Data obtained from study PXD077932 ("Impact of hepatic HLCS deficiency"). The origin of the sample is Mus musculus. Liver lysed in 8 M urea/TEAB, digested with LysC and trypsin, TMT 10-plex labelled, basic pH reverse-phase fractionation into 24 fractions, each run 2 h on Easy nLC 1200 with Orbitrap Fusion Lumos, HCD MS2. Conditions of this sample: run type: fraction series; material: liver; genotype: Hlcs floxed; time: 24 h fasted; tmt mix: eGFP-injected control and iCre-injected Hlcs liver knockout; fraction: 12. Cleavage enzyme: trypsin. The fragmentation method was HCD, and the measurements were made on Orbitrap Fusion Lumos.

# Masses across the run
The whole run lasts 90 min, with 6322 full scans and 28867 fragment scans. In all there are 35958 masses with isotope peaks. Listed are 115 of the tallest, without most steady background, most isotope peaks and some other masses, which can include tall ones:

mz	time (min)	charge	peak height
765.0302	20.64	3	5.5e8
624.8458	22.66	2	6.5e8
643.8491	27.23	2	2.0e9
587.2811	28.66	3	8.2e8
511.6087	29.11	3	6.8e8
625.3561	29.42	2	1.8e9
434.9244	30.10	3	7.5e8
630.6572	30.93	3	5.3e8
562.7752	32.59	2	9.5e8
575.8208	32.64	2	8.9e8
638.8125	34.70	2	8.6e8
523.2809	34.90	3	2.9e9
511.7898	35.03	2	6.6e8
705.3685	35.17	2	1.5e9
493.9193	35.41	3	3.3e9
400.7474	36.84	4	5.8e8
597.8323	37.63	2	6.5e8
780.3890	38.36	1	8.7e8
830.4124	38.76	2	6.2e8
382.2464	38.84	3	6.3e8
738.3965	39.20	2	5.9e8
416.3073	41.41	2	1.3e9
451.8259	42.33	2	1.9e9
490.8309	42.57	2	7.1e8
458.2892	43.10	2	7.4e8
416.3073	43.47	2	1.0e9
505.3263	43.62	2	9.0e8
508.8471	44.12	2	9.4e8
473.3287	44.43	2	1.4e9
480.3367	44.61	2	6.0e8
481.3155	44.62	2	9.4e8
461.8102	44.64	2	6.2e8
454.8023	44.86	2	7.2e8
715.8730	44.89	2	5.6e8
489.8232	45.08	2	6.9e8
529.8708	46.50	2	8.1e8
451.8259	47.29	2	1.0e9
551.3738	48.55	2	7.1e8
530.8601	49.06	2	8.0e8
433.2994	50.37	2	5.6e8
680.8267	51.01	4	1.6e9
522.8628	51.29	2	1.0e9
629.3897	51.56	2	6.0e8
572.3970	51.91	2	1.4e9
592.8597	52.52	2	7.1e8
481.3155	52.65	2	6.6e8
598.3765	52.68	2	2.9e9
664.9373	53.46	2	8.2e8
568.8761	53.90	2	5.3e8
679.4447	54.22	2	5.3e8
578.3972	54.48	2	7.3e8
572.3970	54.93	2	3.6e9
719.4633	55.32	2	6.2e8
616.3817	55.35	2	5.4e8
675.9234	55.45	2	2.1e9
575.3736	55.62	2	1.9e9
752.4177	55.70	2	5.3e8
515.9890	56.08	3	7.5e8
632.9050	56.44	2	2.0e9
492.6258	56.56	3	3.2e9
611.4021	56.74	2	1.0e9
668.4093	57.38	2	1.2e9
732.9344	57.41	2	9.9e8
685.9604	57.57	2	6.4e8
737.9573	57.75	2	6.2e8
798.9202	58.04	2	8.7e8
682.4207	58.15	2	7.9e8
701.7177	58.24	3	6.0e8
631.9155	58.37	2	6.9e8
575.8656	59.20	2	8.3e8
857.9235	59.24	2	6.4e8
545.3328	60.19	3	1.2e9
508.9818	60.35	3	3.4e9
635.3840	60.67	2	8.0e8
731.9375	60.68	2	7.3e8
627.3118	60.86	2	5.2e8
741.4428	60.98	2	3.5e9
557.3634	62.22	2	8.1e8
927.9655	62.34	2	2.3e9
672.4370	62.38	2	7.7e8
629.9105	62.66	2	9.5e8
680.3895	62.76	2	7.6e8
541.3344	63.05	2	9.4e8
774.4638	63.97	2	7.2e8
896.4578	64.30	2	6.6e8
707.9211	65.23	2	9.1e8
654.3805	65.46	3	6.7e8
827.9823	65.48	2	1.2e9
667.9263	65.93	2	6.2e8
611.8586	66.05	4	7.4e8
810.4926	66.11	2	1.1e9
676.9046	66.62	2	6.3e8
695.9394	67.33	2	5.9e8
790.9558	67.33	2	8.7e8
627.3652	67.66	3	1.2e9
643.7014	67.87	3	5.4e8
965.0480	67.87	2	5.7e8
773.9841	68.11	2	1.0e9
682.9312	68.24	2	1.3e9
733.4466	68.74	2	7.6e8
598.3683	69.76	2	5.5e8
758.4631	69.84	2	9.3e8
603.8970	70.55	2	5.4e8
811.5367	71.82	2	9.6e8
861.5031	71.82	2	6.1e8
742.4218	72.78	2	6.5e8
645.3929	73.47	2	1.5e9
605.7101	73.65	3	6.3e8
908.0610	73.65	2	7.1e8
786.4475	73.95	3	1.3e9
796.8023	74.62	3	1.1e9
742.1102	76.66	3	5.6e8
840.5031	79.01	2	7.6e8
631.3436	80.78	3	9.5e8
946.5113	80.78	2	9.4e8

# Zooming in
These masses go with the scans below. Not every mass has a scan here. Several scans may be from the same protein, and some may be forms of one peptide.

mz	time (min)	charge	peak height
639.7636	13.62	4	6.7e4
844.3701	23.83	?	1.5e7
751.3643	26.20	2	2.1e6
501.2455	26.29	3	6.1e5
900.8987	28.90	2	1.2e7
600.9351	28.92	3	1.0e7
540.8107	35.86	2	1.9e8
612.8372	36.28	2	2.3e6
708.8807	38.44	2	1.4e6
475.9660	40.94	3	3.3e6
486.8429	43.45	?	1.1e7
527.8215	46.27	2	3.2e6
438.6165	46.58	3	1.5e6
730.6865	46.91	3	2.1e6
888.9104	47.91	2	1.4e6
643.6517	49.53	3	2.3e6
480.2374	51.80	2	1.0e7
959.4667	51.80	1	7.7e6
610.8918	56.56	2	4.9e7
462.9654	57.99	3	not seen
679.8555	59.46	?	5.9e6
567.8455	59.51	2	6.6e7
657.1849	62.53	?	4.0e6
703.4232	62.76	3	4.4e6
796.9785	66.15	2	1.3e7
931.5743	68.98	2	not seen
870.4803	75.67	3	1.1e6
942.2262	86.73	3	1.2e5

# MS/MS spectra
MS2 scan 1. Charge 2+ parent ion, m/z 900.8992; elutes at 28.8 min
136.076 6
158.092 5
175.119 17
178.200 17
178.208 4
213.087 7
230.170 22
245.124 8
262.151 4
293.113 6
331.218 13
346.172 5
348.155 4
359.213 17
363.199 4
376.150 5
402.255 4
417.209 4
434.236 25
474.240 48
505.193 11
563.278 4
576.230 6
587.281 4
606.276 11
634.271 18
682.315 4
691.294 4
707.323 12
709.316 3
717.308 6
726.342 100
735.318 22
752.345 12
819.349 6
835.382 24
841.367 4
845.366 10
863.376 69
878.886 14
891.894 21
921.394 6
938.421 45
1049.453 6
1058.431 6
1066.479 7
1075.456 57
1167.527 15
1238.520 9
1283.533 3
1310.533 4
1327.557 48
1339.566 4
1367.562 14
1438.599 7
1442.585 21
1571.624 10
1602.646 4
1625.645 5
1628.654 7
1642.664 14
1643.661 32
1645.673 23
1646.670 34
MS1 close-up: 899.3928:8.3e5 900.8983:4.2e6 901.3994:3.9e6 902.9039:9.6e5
Explained peaks: y1 +R 175.119 | y2 +S 262.151 | y3 +T 363.199 | y4 +A 434.236 | y5 +E 563.278 | y6 +Y 726.342 | y7 +D 841.367 | y8 +P 938.421 | y9 +Q 1066.479 | y10 +T 1167.527 | y11 +C[Carbamidomethyl] 1327.557 | y12 +D 1442.585 | b1 +[TMT6plex]-E 359.213 | b2 +D 474.240 | b3 +C[Carbamidomethyl] 634.271 | b4 +T 735.318 | b5 +Q 863.376 | b7 +PD 1075.456 | b8 +Y 1238.520 | b9 +E 1367.562 | b10 +A 1438.599 | y1-NH3 158.092 | y2-NH3 245.124 | y3-NH3 346.172 | y4-NH3 417.209 | y6-NH3 709.316 | y8-NH3 921.394 | y9-NH3 1049.453 | y11-NH3 1310.533 | b4-H2O 717.308 | b5-H2O 845.366 | b7-NH3 1058.431 | a1 331.218 | a3 606.276 | a4 707.323 | a5 835.382 | a9 1339.566 | prec-H2O^2+ 891.894 | internal PD 213.087 | internal YE 293.113 | internal PDY 376.150 | internal PDYE 505.193 | internal PDYEA 576.230 | Y immonium 136.076 | whole tag 230.170
Best hit: [TMT6plex]-EDC[Carbamidomethyl]TQPDYEATSR
Estimated probability: 0.99
Not ruled out: nothing close

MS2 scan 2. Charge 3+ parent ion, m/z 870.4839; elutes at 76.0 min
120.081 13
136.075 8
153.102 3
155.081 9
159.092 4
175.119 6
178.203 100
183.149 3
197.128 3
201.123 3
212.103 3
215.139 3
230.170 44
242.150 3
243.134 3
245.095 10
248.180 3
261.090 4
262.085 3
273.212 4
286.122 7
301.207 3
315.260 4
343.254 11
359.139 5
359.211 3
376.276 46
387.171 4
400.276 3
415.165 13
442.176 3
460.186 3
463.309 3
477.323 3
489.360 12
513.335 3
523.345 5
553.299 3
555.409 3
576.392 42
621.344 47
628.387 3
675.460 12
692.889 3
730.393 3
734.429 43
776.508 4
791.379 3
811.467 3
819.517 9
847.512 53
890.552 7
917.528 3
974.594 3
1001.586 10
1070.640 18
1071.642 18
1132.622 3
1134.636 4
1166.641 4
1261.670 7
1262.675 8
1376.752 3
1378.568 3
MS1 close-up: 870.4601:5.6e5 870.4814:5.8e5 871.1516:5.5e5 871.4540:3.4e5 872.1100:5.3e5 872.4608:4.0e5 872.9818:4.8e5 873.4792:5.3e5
Explained peaks: y1 +K[TMT6plex] 376.276 | y2 +L 489.360 | y3 +S 576.392 | y4 +V 675.460 | y5 +T 776.508 | y6 +N 890.552 | y8 +PM[Oxidation] 1134.636 | b1 +[TMT6plex]-L 343.254 | b3 +YD 621.344 | b4 +L 734.429 | b5 +L 847.512 | b7 +PG 1001.586 | b8 +M 1132.622 | b9 +E 1261.670 | y8-CH4SO 1070.640 | a1 315.260 | a5 819.517 | internal PG 155.081 | internal LT-H2O 197.128 | internal TV 201.123 | internal LT 215.139 | internal EL 243.134 | internal PM[Oxidation] 245.095 | internal ME 261.090 | internal M[Oxidation]N 262.085 | internal PGM 286.122 | internal PM[Oxidation]N 359.139 | internal PGME 415.165 | internal TPM[Oxidation]N 460.186 | Y immonium 136.075 | whole tag 230.170 | y8-CH4SO isotope 1071.642 | b9 isotope 1262.675
Best hit: [TMT6plex]-LYDLLPGMELTPM[Oxidation]NTVSLK[TMT6plex]
Estimated probability: 0.98
Not ruled out: nothing close

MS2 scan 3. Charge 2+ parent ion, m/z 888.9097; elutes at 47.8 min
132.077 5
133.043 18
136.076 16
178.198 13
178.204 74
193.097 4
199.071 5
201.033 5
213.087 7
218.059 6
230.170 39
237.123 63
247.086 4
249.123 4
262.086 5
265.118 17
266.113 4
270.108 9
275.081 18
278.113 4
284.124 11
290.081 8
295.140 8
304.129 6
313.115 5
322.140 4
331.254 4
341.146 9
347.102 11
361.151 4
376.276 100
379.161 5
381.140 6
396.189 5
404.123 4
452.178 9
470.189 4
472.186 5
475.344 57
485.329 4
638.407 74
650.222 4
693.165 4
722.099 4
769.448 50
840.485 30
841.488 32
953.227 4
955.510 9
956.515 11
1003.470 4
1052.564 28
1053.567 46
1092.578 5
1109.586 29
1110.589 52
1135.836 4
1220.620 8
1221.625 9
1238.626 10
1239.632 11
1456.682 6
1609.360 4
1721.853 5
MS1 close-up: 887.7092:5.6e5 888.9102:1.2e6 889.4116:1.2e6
Explained peaks: y1 +K[TMT6plex] 376.276 | y2 +V 475.344 | y3 +Y 638.407 | y4 +M 769.448 | y5 +A 840.485 | y6 +D 955.510 | y7 +P 1052.564 | y8 +G 1109.586 | y9 +E 1238.626 | b2 +TY 265.118 | b3 +G 322.140 | b4 +G 379.161 | y9-H2O 1220.620 | b3-H2O 304.129 | b4-H2O 361.151 | b6-H2O 650.222 | a2 237.123 | internal PD 213.087 | internal GC[Carbamidomethyl] 218.059 | internal C[Carbamidomethyl]E-CO 262.086 | internal EGP-H2O 266.113 | internal GPD 270.108 | internal GGC[Carbamidomethyl] 275.081 | internal YGG 278.113 | internal EGP 284.124 | internal C[Carbamidomethyl]E 290.081 | internal GPDA 341.146 | internal GC[Carbamidomethyl]E 347.102 | internal GGC[Carbamidomethyl]E 404.123 | C(cam) immonium 133.043 | Y immonium 136.076 | whole tag 230.170 | y5 isotope 841.488 | y9-H2O isotope 1221.625 | y9 isotope 1239.632
Best hit: TYGGC[Carbamidomethyl]EGPDAMYVK[TMT6plex]
Estimated probability: 0.99
Not ruled out: nothing close

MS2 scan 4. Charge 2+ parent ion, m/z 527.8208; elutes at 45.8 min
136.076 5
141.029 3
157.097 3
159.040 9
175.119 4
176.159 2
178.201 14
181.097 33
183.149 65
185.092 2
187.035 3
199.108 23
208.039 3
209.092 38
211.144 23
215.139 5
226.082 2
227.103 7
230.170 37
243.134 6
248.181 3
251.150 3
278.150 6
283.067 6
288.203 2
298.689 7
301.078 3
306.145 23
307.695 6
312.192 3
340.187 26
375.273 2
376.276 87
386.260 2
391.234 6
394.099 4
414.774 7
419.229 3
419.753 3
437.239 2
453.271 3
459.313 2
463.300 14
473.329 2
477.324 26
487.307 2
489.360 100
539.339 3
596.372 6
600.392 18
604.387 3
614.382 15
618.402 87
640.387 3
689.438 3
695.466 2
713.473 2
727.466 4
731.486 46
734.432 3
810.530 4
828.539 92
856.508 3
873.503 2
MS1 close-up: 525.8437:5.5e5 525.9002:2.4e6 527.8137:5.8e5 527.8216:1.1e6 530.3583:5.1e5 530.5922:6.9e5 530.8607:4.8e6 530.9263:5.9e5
Explained peaks: y1 +K[TMT6plex] 376.276 | y2 +L 489.360 | y3 +E 618.402 | y4 +L 731.486 | y5 +P 828.539 | y5^2+ 414.774 | y6^2+ +P 463.300 | b2 +EP 227.103 | b4 +PL 437.239 | y3-H2O 600.392 | y4-H2O 713.473 | y5-H2O 810.530 | b2-H2O 209.092 | b3-H2O 306.145 | b4-H2O 419.229 | a2 199.108 | internal PL-CO 183.149 | internal PL 211.144 | internal LE-CO 215.139 | internal LE 243.134 | internal PLE 340.187 | internal PLEL 453.271 | whole tag 230.170
Best hit: EPPLELK[TMT6plex]
Estimated probability: 0.99
Not ruled out: nothing close

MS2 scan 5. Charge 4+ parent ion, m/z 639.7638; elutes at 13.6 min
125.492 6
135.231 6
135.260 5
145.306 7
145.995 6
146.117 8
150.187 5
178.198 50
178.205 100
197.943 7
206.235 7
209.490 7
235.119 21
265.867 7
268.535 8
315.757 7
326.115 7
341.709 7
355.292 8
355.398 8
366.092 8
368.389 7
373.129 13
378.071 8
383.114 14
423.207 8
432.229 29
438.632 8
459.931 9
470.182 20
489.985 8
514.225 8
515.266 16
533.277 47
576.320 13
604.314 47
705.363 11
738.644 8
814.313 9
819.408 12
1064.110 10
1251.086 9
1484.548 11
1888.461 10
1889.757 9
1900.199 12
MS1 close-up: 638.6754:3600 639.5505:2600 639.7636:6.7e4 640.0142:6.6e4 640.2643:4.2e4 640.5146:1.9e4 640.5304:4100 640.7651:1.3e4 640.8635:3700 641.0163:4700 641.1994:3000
Explained peaks: y3 +HGC[Carbamidomethyl] 373.129 | y4 +P 470.182 | y7 +SQE 814.313 | b2 +[TMT6plex]-SD 432.229 | b3 +T 533.277 | b4 +A 604.314 | b5 +T 705.363 | b7 +GG 819.408 | b3-H2O 515.266 | a4 576.320
Best hit: [TMT6plex]-SDTATGGEC[Carbamidomethyl]TGHDSHSQEPHGC[Carbamidomethyl]
Estimated probability: 0.90
Not ruled out: nothing close

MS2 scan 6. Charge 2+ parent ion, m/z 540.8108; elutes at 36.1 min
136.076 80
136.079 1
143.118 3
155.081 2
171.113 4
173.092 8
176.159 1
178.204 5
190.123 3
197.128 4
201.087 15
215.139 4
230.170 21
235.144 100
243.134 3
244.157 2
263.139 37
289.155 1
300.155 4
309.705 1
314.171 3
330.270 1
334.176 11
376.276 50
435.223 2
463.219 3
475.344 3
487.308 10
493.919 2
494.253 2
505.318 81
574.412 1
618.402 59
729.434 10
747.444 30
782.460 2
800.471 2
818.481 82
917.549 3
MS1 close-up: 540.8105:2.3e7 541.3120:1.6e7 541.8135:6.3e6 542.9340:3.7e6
Explained peaks: y1 +K[TMT6plex] 376.276 | y2 +E 505.318 | y3 +I 618.402 | y4 +E 747.444 | y5 +A 818.481 | y6 +V 917.549 | b2 +YV 263.139 | b3 +A 334.176 | b4 +E 463.219 | y2-H2O 487.308 | y4-H2O 729.434 | y5-H2O 800.471 | a2 235.144 | a4 435.223 | internal VA-CO 143.118 | internal VA 171.113 | internal AE-CO 173.092 | internal AE 201.087 | internal EI-CO 215.139 | internal EI 243.134 | internal VAE 300.155 | internal AEI 314.171 | Y immonium 136.076 | whole tag 230.170
Best hit: YVAEIEK[TMT6plex]
Estimated probability: 0.99
Not ruled out: nothing close

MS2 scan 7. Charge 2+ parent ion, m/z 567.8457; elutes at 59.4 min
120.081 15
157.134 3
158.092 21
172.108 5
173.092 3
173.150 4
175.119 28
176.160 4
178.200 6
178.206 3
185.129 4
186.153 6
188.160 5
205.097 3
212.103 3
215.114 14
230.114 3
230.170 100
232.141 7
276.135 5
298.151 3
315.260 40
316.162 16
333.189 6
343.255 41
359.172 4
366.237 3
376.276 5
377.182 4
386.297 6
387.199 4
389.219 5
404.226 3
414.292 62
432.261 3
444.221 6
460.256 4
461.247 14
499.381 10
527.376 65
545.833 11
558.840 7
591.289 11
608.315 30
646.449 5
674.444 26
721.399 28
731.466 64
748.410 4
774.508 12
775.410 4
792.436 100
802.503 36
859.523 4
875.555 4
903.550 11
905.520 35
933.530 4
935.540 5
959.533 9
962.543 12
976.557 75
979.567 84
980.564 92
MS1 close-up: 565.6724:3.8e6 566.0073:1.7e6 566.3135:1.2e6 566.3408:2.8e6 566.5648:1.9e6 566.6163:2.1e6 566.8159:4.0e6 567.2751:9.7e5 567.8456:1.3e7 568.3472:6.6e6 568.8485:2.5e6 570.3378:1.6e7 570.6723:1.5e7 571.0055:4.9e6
Explained peaks: y1 +R 175.119 | y2 +G 232.141 | y3 +T 333.189 | y4 +A 404.226 | y5 +G 461.247 | y6 +F 608.315 | y7 +I 721.399 | y8 +A 792.436 | b1 +[TMT6plex]-I 343.255 | b2 +A 414.292 | b3 +I 527.376 | b4 +F 674.444 | b5 +G 731.466 | b6 +A 802.503 | b7 +T 903.550 | y1-NH3 158.092 | y2-NH3 215.114 | y3-NH3 316.162 | y4-NH3 387.199 | y5-NH3 444.221 | y6-NH3 591.289 | y8-NH3 775.410 | a1 315.260 | a2 386.297 | a3 499.381 | a4 646.449 | a6 774.508 | a7 875.555 | prec-H2O^2+ 558.840 | internal AI-CO 157.134 | internal AT 173.092 | internal AI 185.129 | internal FG 205.097 | internal GAT-H2O 212.103 | internal GAT 230.114 | internal FGA 276.135 | internal FGAT 377.182 | internal AIFG 389.219 | F immonium 120.081 | whole tag 230.170
Best hit: [TMT6plex]-IAIFGATGR
Estimated probability: 0.99
Not ruled out: nothing close

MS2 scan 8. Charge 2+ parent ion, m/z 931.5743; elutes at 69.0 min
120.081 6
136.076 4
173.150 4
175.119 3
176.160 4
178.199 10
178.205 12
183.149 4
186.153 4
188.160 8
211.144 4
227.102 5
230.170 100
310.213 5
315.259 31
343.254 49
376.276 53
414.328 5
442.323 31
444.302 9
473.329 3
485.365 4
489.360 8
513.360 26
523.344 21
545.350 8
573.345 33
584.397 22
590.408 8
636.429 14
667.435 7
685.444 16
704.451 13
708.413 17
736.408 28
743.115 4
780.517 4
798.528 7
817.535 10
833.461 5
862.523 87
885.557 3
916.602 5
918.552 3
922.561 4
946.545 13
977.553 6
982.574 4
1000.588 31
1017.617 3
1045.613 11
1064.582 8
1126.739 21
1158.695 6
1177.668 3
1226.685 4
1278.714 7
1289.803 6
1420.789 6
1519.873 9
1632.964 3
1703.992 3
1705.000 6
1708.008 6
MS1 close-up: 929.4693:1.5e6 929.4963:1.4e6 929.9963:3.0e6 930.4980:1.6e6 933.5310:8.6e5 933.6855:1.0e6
Explained peaks: y1 +K[TMT6plex] 376.276 | y2 +L 489.360 | y3 +T 590.408 | y4 +N 704.451 | y5 +I 817.535 | y6 +V 916.602 | y8 +PL 1126.739 | y9 +Y 1289.803 | b1 +[TMT6plex]-L 343.254 | b2 +T 444.302 | b3 +E 573.345 | b4 +Y 736.408 | b5 +P 833.461 | b6 +L 946.545 | b7 +V 1045.613 | b8 +I 1158.695 | a1 315.259 | a3 545.350 | a4 708.413 | a6 918.552 | a7 1017.617 | prec-H2O^2+ 922.561 | internal PLV 310.213 | Y immonium 136.076 | whole tag 230.170
Best hit: [TMT6plex]-LTEYPLVINTLK[TMT6plex]
Estimated probability: 0.99
Not ruled out: nothing close
Further peaks fit a co-eluting peptide: [TMT6plex]-IVAATLSDPELFK[TMT6plex] (2+, m/z 931.56): b2 442.323 | b3 513.360 | y2 523.344 | b4 584.397 | y3 636.429 | b5 685.444 | b6 798.528 | y5 862.523 | b7 885.557 | y6 977.553 | b8 1000.588 | y7 1064.582 | y8 1177.668 | b10 1226.685 | y9 1278.714 | y11 1420.789

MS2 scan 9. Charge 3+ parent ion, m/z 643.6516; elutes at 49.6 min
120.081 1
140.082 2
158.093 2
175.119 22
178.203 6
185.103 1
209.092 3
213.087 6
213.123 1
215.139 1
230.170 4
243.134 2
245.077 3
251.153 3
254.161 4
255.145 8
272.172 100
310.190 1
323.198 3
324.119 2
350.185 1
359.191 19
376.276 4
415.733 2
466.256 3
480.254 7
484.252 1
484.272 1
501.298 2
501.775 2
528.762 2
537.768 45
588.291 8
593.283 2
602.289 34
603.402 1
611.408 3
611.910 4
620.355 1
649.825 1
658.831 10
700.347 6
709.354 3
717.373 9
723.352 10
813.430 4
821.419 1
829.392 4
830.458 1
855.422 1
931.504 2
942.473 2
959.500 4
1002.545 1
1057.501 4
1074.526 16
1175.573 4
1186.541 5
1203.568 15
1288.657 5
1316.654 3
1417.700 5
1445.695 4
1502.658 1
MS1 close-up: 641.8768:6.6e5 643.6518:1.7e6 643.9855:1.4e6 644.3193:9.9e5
Explained peaks: y1 +R 175.119 | y2 +P 272.172 | y4 +PD 484.252 | y7 +ELE 855.422 | b2 +[TMT6plex]-RD 501.298 | b2^2+ 251.153 | b4 +TD 717.373 | b4^2+ 359.191 | b5 +L 830.458 | b5^2+ 415.733 | b6 +E 959.500 | b6^2+ 480.254 | b7 +D 1074.526 | b7^2+ 537.768 | b8 +E 1203.568 | b8^2+ 602.289 | b9 +L 1316.654 | b9^2+ 658.831 | b10 +E 1445.695 | b10^2+ 723.352 | b12^2+ +PD 829.392 | y1-NH3 158.093 | y2-H2O 254.161 | y2-NH3 255.145 | y6-NH3 709.354 | b2-NH3 484.272 | b4-NH3 700.347 | b4-H2O^2+ 350.185 | b5-NH3 813.430 | b6-NH3 942.473 | b7-NH3 1057.501 | b7-H2O^2+ 528.762 | b8-NH3 1186.541 | b8-H2O^2+ 593.283 | b9-H2O^2+ 649.825 | a6 931.504 | a8 1175.573 | a9 1288.657 | a10 1417.700 | internal PD 213.087 | internal LE-CO 215.139 | internal LE 243.134 | internal ED 245.077 | whole tag 230.170
Best hit: [TMT6plex]-RDTDLEDELEPDPR
Estimated probability: 0.99
Not ruled out: nothing close

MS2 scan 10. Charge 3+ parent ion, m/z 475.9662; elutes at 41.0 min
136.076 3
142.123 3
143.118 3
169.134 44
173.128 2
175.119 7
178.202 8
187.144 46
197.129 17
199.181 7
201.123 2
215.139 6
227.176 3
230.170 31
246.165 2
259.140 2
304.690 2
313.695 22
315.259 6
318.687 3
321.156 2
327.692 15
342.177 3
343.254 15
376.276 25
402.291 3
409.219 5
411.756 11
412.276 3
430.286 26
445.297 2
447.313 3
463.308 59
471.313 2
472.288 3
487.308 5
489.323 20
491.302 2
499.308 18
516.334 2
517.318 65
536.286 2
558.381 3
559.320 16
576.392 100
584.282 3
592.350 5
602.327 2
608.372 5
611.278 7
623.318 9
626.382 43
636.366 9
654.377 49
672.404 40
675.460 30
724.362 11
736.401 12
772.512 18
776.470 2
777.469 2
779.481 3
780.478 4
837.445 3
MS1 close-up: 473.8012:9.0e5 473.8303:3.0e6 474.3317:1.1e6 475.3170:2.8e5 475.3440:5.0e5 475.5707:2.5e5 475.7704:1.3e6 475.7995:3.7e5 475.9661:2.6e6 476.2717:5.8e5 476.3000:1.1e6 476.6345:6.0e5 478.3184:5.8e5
Explained peaks: y1 +K[TMT6plex] 376.276 | y2 +S 463.308 | y3 +L 576.392 | y4 +V 675.460 | y5 +P 772.512 | b1 +[TMT6plex]-L 343.254 | b2 +S 430.286 | b3 +S 517.318 | b4 +H 654.377 | b4^2+ 327.692 | y2-H2O 445.297 | y3-H2O 558.381 | b2-H2O 412.276 | b3-H2O 499.308 | b4-H2O 636.366 | b4-H2O^2+ 318.687 | a1 315.259 | a2 402.291 | a3 489.323 | a4 626.382 | internal PV-CO 169.134 | internal LS-CO 173.128 | internal PV 197.129 | internal LS 201.123 | whole tag 230.170
Best hit: [TMT6plex]-LSSHPVLSK[TMT6plex]
Estimated probability: 0.99
Not ruled out: nothing close

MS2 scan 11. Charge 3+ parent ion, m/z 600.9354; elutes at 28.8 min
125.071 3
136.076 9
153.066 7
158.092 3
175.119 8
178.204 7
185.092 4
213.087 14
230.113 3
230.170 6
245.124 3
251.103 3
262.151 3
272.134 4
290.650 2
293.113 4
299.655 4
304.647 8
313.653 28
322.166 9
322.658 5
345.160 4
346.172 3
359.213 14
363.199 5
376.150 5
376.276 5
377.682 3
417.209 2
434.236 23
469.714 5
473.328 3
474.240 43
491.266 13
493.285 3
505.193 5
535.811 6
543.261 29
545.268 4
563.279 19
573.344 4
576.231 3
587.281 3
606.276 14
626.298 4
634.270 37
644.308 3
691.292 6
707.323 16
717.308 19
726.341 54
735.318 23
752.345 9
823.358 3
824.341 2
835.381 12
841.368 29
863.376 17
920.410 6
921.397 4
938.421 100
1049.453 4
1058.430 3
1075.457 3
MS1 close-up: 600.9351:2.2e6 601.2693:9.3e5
The same neutral mass as scan 1, at another charge and at about the same time. Recurring here: scan 1's y1, y2, y3, y4, y5, y6, y7 and y8.
Explained peaks: y1 +R 175.119 | y2 +S 262.151 | y3 +T 363.199 | y4 +A 434.236 | y5 +E 563.279 | y6 +Y 726.341 | y7 +D 841.368 | y8 +P 938.421 | y8^2+ 469.714 | b1 +[TMT6plex]-E 359.213 | b2 +D 474.240 | b3 +C[Carbamidomethyl] 634.270 | b4 +T 735.318 | b5 +Q 863.376 | b7 +PD 1075.457 | y1-NH3 158.092 | y2-NH3 245.124 | y3-NH3 346.172 | y4-NH3 417.209 | y5-H2O 545.268 | y7-H2O 823.358 | y7-NH3 824.341 | y8-H2O 920.410 | y8-NH3 921.397 | y9-NH3 1049.453 | b4-H2O 717.308 | b7-NH3 1058.430 | a3 606.276 | a4 707.323 | a5 835.381 | internal PD-CO 185.092 | internal PD 213.087 | internal TQ 230.113 | internal YE 293.113 | internal PDY 376.150 | internal PDYE 505.193 | internal PDYEA 576.231 | Y immonium 136.076 | whole tag 230.170
Best hit: [TMT6plex]-EDC[Carbamidomethyl]TQPDYEATSR
Estimated probability: 0.99
Not ruled out: nothing close

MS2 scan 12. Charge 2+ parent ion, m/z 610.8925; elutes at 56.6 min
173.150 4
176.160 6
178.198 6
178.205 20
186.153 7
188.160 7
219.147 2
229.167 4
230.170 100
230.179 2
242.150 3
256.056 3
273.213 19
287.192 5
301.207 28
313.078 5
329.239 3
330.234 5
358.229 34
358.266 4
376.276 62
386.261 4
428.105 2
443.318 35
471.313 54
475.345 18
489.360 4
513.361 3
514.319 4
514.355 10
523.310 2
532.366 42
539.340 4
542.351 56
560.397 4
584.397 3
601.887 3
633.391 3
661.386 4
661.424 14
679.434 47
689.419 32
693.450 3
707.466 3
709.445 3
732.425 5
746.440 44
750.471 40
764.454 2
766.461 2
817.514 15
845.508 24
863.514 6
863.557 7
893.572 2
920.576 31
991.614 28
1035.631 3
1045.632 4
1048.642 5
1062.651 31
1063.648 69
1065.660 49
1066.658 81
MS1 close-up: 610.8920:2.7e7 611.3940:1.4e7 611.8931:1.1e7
Explained peaks: y1 +K[TMT6plex] 376.276 | y2 +V 475.345 | y3 +G 532.366 | y4 +F 679.434 | y5 +A 750.471 | y6 +L 863.557 | y7 +G 920.576 | b1 +[TMT6plex]-A 301.207 | b2 +G 358.229 | b3 +L 471.313 | b4 +A 542.351 | b5 +F 689.419 | b6 +G 746.440 | b7 +V 845.508 | y1-H2O 358.266 | y3-H2O 514.355 | y4-H2O 661.424 | a1 273.213 | a2 330.234 | a3 443.318 | a7 817.514 | prec-H2O^2+ 601.887 | internal GLA 242.150 | whole tag 230.170
Best hit: [TMT6plex]-AGLAFGVK[TMT6plex]
Estimated probability: 0.99
Not ruled out: nothing close
Further peaks fit a co-eluting peptide: [TMT6plex]-VLAAVYK[TMT6plex] (2+, m/z 611.40): b3 513.361 | y2 539.340 | b4 584.397 | y4 709.445 | y6 893.572

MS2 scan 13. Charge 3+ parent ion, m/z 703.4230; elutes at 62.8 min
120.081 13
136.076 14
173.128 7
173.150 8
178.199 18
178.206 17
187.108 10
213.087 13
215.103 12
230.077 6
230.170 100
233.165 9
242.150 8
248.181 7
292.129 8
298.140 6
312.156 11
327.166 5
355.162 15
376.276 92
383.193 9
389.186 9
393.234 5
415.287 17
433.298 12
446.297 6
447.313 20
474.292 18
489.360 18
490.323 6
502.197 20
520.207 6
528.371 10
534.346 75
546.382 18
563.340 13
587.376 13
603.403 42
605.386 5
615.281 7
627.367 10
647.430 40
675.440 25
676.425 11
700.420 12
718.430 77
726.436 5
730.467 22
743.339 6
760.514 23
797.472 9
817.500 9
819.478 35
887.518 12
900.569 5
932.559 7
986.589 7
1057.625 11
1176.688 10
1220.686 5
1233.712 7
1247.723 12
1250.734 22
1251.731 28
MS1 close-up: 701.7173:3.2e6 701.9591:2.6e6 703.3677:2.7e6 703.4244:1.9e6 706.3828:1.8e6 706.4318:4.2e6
Explained peaks: y1 +K[TMT6plex] 376.276 | y2 +A 447.313 | y3 +S 534.346 | y4 +I 647.430 | y5 +L 760.514 | b4 675.440 | b6 +PD 887.518 | b7 +V 986.589 | b8 +A 1057.625 | b9 +Y 1220.686 | a2 233.165 | internal PDV 312.156 | internal PDVA 383.193 | internal IGK[TMT6plex] 528.371 | internal GK[TMT6plex]PD 627.367 | F immonium 120.081 | Y immonium 136.076 | whole tag 230.170
Best hit: FIGK[TMT6plex]PDVAYQLISAK[TMT6plex]
Estimated probability: 0.99
Not ruled out: nothing close

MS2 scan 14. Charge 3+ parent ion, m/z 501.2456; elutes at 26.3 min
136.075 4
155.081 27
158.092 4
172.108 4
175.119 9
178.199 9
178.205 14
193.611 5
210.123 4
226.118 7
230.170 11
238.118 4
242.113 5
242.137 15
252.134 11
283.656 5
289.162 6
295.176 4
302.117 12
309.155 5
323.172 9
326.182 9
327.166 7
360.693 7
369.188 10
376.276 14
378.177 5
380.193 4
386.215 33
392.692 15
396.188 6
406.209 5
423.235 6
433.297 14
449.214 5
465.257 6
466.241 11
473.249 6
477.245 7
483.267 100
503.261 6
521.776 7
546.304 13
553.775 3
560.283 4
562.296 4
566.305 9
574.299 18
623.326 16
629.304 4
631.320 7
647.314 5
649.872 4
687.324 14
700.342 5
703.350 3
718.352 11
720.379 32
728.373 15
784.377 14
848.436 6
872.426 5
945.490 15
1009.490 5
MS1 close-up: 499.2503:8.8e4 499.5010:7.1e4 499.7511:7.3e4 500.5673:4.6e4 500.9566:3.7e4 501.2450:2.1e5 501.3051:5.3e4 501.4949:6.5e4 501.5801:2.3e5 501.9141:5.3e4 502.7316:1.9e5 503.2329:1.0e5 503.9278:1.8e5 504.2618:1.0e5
Explained peaks: y1 +R 175.119 | y3 +GG 289.162 | y4 +P 386.215 | y4^2+ 193.611 | y5 +P 483.267 | y5^2+ 242.137 | y7 +GM[Oxidation] 687.324 | y8 +P 784.377 | y8^2+ 392.692 | y11 +PGA 1009.490 | y12^2+ +P 553.775 | b3 +SGP 242.113 | b5 +PG 396.188 | b8 +PPG 647.314 | b9 +A 718.352 | b11 +PG 872.426 | y1-NH3 158.092 | y4-NH3 369.188 | y5-NH3 466.241 | y6-CH4SO 566.305 | y7-CH4SO 623.326 | y8-CH4SO 720.379 | y8-CH4SO^2+ 360.693 | y10-CH4SO 848.436 | y11-CH4SO 945.490 | y12-CH4SO^2+ 521.776 | b5-H2O 378.177 | b8-H2O 629.304 | b9-H2O 700.342 | internal GP 155.081 | internal PGA 226.118 | internal GPP 252.134 | internal PGM[Oxidation] 302.117 | internal GPPG 309.155 | internal PPGA 323.172 | internal PGAPG 380.193 | internal PGPPG 406.209 | internal PGPPGA 477.245 | internal PPGPPG 503.261
Best hit: SGPPGPPGAPGM[Oxidation]PPGGR
Estimated probability: 0.98
Not ruled out: nothing close

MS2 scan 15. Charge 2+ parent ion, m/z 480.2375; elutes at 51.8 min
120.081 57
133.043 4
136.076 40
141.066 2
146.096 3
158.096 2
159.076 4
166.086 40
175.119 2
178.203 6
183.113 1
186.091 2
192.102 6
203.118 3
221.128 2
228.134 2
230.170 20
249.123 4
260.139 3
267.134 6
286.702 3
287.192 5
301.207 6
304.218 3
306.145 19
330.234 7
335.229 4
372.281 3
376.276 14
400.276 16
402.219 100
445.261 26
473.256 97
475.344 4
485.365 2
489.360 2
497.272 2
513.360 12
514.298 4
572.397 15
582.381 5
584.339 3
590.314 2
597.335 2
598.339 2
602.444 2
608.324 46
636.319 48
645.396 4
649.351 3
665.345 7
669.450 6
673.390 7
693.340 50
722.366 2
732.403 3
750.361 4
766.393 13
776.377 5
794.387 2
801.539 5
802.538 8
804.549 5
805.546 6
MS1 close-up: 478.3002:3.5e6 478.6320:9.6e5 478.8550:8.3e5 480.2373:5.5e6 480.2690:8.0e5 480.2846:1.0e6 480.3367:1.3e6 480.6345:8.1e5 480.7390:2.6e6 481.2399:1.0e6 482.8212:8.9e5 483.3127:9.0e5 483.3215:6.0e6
Explained peaks: y1 +F 166.086 | y2 +T 267.134 | b1 +[TMT6plex]-G 287.192 | b2 +D 402.219 | b3 +A 473.256 | b4 +Y 636.319 | b5 +G 693.340 | b6 +T 794.387 | y2-H2O 249.123 | y3-H2O 306.145 | b6-H2O 776.377 | a3 445.261 | a4 608.324 | a5 665.345 | a6 766.393 | internal GT-H2O 141.066 | internal GT 159.076 | F immonium 120.081 | Y immonium 136.076 | whole tag 230.170
Best hit: [TMT6plex]-GDAYGTF
Estimated probability: 0.99
Not ruled out: nothing close

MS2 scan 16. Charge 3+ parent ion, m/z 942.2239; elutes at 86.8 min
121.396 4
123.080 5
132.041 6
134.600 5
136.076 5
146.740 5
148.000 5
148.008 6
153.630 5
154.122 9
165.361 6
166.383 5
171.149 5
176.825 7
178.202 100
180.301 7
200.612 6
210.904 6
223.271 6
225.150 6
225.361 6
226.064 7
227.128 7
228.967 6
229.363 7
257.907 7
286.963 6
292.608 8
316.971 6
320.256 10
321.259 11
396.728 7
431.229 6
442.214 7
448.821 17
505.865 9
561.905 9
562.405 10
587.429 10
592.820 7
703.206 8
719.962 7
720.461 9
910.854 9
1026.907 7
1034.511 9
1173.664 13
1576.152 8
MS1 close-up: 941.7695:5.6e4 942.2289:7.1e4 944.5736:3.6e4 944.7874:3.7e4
Explained peaks: -
Best hit: unidentified

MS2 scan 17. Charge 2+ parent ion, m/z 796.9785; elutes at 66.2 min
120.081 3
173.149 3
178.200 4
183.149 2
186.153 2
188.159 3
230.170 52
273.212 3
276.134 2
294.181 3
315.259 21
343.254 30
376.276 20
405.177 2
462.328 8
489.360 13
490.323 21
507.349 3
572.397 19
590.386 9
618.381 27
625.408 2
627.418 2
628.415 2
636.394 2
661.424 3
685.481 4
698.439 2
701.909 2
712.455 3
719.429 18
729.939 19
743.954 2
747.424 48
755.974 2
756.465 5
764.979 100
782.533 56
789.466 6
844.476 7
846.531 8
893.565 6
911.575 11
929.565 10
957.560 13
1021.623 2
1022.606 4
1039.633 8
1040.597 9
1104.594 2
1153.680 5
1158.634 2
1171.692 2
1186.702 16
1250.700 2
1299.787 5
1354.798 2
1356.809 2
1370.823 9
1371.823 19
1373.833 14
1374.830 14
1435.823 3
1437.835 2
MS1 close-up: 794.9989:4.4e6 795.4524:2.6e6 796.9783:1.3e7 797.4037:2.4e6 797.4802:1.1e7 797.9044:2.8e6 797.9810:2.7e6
Explained peaks: y1 +K[TMT6plex] 376.276 | y2 +L 489.360 | y3 +M[Oxidation] 636.394 | y5 +PL 846.531 | y8 +FQE 1250.700 | b1 +[TMT6plex]-L 343.254 | b2 +F 490.323 | b3 +Q 618.381 | b4 +E 747.424 | b5 +P 844.476 | b6 +L 957.560 | b7 +M[Oxidation] 1104.594 | y3-CH4SO 572.397 | y4-CH4SO 685.481 | y5-CH4SO 782.533 | y6-CH4SO 911.575 | y7-CH4SO 1039.633 | y8-CH4SO 1186.702 | b7-CH4SO 1040.597 | b8-CH4SO 1153.680 | a1 315.259 | a2 462.328 | a3 590.386 | a4 719.429 | a6 929.565 | prec-CH4SO^2+ 764.979 | internal FQE 405.177 | F immonium 120.081 | whole tag 230.170
Best hit: [TMT6plex]-LFQEPLM[Oxidation]LK[TMT6plex]
Estimated probability: 0.99
Not ruled out: nothing close

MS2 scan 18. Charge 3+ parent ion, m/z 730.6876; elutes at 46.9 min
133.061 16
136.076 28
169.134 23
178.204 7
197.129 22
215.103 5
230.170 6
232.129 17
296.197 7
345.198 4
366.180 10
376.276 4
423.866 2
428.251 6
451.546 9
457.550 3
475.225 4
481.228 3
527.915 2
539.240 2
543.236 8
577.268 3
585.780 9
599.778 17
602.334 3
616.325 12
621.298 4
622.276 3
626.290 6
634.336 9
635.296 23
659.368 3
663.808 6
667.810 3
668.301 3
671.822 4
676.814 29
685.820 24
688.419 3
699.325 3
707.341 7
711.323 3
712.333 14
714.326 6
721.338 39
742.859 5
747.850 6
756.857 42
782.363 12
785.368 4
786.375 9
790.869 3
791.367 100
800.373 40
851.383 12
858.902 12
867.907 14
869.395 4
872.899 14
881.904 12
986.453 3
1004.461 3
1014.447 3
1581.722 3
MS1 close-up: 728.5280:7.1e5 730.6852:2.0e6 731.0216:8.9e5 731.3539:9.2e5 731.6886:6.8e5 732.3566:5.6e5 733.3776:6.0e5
Explained peaks: y1 +N 133.061 | y2 +V 232.129 | y4 +PV 428.251 | b1 +[TMT6plex]-D 345.198 | b3 +RD 616.325 | b4^2+ +N[Deamidated] 366.180 | b7^2+ +HC[Carbamidomethyl]G 543.236 | b8^2+ +L 599.778 | b9^2+ +A 635.296 | b10^2+ +T 685.820 | b11^2+ +A 721.338 | b12^2+ +A 756.857 | b13^2+ +S 800.373 | b14^2+ +Y 881.904 | y2-NH3 215.103 | b4-NH3 714.326 | b5-NH3 851.383 | b9-H2O^2+ 626.290 | b10-H2O^2+ 676.814 | b11-H2O^2+ 712.333 | b12-H2O^2+ 747.850 | b13-H2O 1581.722 | b13-H2O^2+ 791.367 | b14-H2O^2+ 872.899 | internal PV-CO 169.134 | internal PV 197.129 | internal PVV 296.197 | Y immonium 136.076 | whole tag 230.170
Best hit: [TMT6plex]-DRDN[Deamidated]HC[Carbamidomethyl]GLATAASYPVVN
Estimated probability: 0.98
Not ruled out: nothing close

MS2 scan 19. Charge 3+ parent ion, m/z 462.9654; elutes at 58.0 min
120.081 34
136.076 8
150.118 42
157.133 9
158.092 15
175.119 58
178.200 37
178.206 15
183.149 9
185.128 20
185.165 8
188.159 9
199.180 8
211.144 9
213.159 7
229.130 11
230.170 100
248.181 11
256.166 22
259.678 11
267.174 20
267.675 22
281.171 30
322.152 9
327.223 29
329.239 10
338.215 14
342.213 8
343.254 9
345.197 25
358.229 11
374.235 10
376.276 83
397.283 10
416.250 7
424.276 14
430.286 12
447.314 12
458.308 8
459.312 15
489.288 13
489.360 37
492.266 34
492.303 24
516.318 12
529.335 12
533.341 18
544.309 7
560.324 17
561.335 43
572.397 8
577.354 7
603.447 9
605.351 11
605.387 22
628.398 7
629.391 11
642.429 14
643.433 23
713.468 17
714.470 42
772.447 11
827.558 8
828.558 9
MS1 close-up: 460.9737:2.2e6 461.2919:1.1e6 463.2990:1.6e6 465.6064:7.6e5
Explained peaks: y1 +R 175.119 | y4 +VLA 458.308 | y6 +AL 642.429 | y7 +A 713.468 | b1 +[TMT6plex]-P 327.223 | b2 +P 424.276 | b3 +H 561.335 | b3^2+ 281.171 | y1-NH3 158.092 | y2-NH3 229.130 | y3-NH3 342.213 | a3 533.341 | internal LAA 256.166 | internal ALVL 397.283 | whole tag 230.170
Best hit: [TMT6plex]-PPHLAALVLAR
Estimated probability: 0.99
Not ruled out: nothing close

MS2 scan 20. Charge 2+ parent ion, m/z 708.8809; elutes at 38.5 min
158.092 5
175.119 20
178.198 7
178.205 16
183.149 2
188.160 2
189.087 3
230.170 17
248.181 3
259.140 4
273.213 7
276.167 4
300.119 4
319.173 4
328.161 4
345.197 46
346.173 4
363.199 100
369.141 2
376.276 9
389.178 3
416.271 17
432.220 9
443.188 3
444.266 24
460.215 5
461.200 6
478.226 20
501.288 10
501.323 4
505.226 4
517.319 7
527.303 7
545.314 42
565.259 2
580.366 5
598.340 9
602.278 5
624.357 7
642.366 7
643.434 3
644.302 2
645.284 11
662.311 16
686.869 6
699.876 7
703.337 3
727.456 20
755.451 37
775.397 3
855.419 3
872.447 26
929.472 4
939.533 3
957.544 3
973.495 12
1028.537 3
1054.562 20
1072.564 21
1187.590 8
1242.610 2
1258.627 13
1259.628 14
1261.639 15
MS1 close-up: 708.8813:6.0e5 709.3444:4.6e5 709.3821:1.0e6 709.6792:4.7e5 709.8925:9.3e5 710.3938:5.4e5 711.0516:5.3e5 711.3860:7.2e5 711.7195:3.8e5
Explained peaks: y1 +R 175.119 | y2 +T 276.167 | y3 +S 363.199 | y4 +D 478.226 | y5 +S 565.259 | y6 +P 662.311 | y7 +I 775.397 | y8 +P 872.447 | y9 +T 973.495 | y10 +V 1072.564 | b1 +[TMT6plex]-D 345.197 | b2 +V 444.266 | b3 +T 545.314 | b4 +P 642.366 | b5 +I 755.451 | b7 +PS 939.533 | b8 +D 1054.562 | y1-NH3 158.092 | y2-NH3 259.140 | y3-NH3 346.173 | y4-H2O 460.215 | y4-NH3 461.200 | y6-H2O 644.302 | y6-NH3 645.284 | y8-NH3 855.419 | b3-H2O 527.303 | b4-H2O 624.357 | a2 416.271 | a3 517.319 | a5 727.456 | prec-H2O^2+ 699.876 | internal ST 189.087 | internal PSD 300.119 | whole tag 230.170
Best hit: [TMT6plex]-DVTPIPSDSTR
Estimated probability: 0.99
Not ruled out: nothing close

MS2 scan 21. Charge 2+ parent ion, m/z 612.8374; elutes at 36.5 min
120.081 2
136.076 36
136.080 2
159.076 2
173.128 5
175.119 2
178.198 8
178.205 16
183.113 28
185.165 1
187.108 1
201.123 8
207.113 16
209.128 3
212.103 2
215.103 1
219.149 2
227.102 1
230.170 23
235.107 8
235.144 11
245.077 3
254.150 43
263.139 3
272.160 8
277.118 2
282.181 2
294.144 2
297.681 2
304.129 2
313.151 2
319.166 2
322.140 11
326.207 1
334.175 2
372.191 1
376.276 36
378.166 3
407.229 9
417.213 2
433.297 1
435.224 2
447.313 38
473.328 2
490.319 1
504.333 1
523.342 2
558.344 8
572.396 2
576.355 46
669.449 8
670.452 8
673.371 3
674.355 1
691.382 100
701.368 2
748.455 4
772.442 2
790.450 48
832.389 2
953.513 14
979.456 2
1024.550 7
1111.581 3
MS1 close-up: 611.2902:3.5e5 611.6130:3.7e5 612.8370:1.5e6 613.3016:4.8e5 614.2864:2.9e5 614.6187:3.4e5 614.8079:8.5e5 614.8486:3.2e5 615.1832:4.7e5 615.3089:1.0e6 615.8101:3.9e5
Explained peaks: y1 +K[TMT6plex] 376.276 | y2 +A 447.313 | y3 +E 576.355 | y4 +D 691.382 | y5 +V 790.450 | y6 +Y 953.513 | y7 +A 1024.550 | y8 +S 1111.581 | b2 +LS 201.123 | b3 +A 272.160 | b4 +Y 435.224 | y3-H2O 558.344 | y4-H2O 673.371 | y4-NH3 674.355 | y5-H2O 772.442 | b2-H2O 183.113 | b3-H2O 254.150 | b4-H2O 417.213 | a2 173.128 | a4 407.229 | internal SA 159.076 | internal VD-CO 187.108 | internal AY-CO 207.113 | internal VD 215.103 | internal AY 235.107 | internal YV-CO 235.144 | internal DE 245.077 | internal YV 263.139 | internal SAY-H2O 304.129 | internal SAY 322.140 | internal AYV 334.175 | internal YVD 378.166 | Y immonium 136.076 | whole tag 230.170
Best hit: LSAYVDEAK[TMT6plex]
Estimated probability: 0.99
Not ruled out: nothing close

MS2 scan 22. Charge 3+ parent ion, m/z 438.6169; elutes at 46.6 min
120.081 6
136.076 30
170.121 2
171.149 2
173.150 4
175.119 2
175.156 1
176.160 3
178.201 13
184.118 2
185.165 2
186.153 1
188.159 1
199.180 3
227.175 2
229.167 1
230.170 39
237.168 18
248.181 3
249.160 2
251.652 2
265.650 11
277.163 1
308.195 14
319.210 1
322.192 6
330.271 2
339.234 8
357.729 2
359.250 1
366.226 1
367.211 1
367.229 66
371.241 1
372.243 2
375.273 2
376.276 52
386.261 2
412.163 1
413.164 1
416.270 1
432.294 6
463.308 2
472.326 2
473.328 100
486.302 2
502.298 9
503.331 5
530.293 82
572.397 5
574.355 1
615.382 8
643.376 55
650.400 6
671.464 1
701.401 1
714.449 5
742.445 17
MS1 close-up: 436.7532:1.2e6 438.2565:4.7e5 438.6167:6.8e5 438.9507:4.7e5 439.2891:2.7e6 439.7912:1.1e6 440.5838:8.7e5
Explained peaks: y1 +K[TMT6plex] 376.276 | y2 +P 473.328 | y2^2+ 237.168 | y3 +V 572.397 | y4 +V 671.464 | b1 +[TMT6plex]-H 367.229 | b1^2+ 184.118 | b2 +Y 530.293 | b2^2+ 265.650 | b3 +L 643.376 | b3^2+ 322.192 | b4 +V 742.445 | y1-NH3 359.250 | a1 339.234 | a2 502.298 | a3 615.382 | a4 714.449 | Y immonium 136.076 | whole tag 230.170
Best hit: [TMT6plex]-HYLVVPK[TMT6plex]
Estimated probability: 0.95
Not ruled out: nothing close

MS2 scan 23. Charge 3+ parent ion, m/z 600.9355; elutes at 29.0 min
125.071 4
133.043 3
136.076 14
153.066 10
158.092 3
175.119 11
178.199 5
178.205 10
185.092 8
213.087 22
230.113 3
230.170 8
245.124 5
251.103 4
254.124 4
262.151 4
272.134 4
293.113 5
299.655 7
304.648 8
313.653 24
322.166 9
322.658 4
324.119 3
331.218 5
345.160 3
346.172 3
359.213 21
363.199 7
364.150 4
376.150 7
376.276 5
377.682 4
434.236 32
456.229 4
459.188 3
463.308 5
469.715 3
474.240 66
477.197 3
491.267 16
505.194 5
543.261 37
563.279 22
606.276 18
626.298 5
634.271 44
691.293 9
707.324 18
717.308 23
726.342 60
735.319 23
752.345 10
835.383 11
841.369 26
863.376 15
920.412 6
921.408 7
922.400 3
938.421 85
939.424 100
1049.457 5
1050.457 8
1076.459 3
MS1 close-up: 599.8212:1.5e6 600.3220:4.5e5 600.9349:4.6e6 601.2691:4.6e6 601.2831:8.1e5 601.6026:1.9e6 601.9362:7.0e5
The same precursor as scan 11 and at about the same time. Shared peaks include that scan's y2, y3, y4, y5, y6, y7, y8 and y8^2+.
Explained peaks: y1 +R 175.119 | y2 +S 262.151 | y3 +T 363.199 | y4 +A 434.236 | y5 +E 563.279 | y6 +Y 726.342 | y7 +D 841.369 | y8 +P 938.421 | y8^2+ 469.715 | b1 +[TMT6plex]-E 359.213 | b2 +D 474.240 | b3 +C[Carbamidomethyl] 634.271 | b4 +T 735.319 | b5 +Q 863.376 | y1-NH3 158.092 | y2-NH3 245.124 | y3-NH3 346.172 | y8-H2O 920.412 | y9-NH3 1049.457 | b2-H2O 456.229 | b4-H2O 717.308 | a1 331.218 | a3 606.276 | a4 707.324 | a5 835.383 | internal PD-CO 185.092 | internal PD 213.087 | internal TQ 230.113 | internal YE 293.113 | internal YEA 364.150 | internal PDY 376.150 | internal PDYE 505.194 | C(cam) immonium 133.043 | Y immonium 136.076 | whole tag 230.170 | y8-H2O isotope 921.408 | y8 isotope 939.424
Best hit: [TMT6plex]-EDC[Carbamidomethyl]TQPDYEATSR
Estimated probability: 0.99
Not ruled out: nothing close

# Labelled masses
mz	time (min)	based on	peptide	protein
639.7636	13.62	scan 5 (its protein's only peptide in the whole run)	[TMT6plex]-SDTATGGEC[Carbamidomethyl]TGHDSHSQEPHGC[Carbamidomethyl]	Ubxn4 (rests on one peptide)
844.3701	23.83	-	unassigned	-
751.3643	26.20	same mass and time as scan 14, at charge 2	SGPPGPPGAPGM[Oxidation]PPGGR	Khsrp
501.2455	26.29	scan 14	SGPPGPPGAPGM[Oxidation]PPGGR	Khsrp
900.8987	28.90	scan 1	[TMT6plex]-EDC[Carbamidomethyl]TQPDYEATSR	Prodh2
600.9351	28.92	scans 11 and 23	[TMT6plex]-EDC[Carbamidomethyl]TQPDYEATSR	Prodh2
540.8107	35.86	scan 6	YVAEIEK[TMT6plex]	Psma7
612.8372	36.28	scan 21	LSAYVDEAK[TMT6plex]	A1cf
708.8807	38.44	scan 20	[TMT6plex]-DVTPIPSDSTR	Rps14
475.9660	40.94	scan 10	[TMT6plex]-LSSHPVLSK[TMT6plex]	Snx5
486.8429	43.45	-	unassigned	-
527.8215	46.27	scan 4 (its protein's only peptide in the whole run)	EPPLELK[TMT6plex]	Arpc2 (rests on one peptide)
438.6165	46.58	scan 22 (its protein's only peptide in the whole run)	[TMT6plex]-HYLVVPK[TMT6plex]	Hint3 (rests on one peptide)
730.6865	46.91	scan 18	[TMT6plex]-DRDN[Deamidated]HC[Carbamidomethyl]GLATAASYPVVN	Ctsl
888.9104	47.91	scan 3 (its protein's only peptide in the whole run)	TYGGC[Carbamidomethyl]EGPDAMYVK[TMT6plex]	Eloc (rests on one peptide)
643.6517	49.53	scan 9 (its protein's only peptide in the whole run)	[TMT6plex]-RDTDLEDELEPDPR	Proc (rests on one peptide)
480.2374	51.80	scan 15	[TMT6plex]-GDAYGTF	A1cf
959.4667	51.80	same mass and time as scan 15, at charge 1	[TMT6plex]-GDAYGTF	A1cf
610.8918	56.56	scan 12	[TMT6plex]-AGLAFGVK[TMT6plex]	Prodh2
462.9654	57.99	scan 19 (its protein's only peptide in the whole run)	[TMT6plex]-PPHLAALVLAR	Cmas (rests on one peptide)
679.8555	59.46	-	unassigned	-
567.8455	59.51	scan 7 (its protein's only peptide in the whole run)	[TMT6plex]-IAIFGATGR	Blvrb (rests on one peptide)
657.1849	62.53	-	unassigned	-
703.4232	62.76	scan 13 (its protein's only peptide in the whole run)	FIGK[TMT6plex]PDVAYQLISAK[TMT6plex]	Snap47 (rests on one peptide)
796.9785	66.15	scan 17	[TMT6plex]-LFQEPLM[Oxidation]LK[TMT6plex]	Ctsl
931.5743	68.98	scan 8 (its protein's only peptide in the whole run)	[TMT6plex]-LTEYPLVINTLK[TMT6plex]	Dpy19l1 (rests on one peptide)
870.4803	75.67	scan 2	[TMT6plex]-LYDLLPGMELTPM[Oxidation]NTVSLK[TMT6plex]	A1cf
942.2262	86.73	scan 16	unassigned	-

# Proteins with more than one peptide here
- Scans 1, 11, 12 and 23: 2 peptides of Hydroxyproline dehydrogenase (Prodh2, Q8VCZ9). These scans cover residues 294-301 and 321-333 of its 456 residues.
- Scans 2, 15 and 21: 3 peptides of APOBEC1 complementation factor (A1cf, Q5YD48). These scans cover residues 422-440, 503-511 and 589-595 of its 595 residues.
- Scans 17 and 18: 2 peptides of Procathepsin L (Ctsl, P06797). These scans cover residues 105-113 and 317-334 of its 334 residues.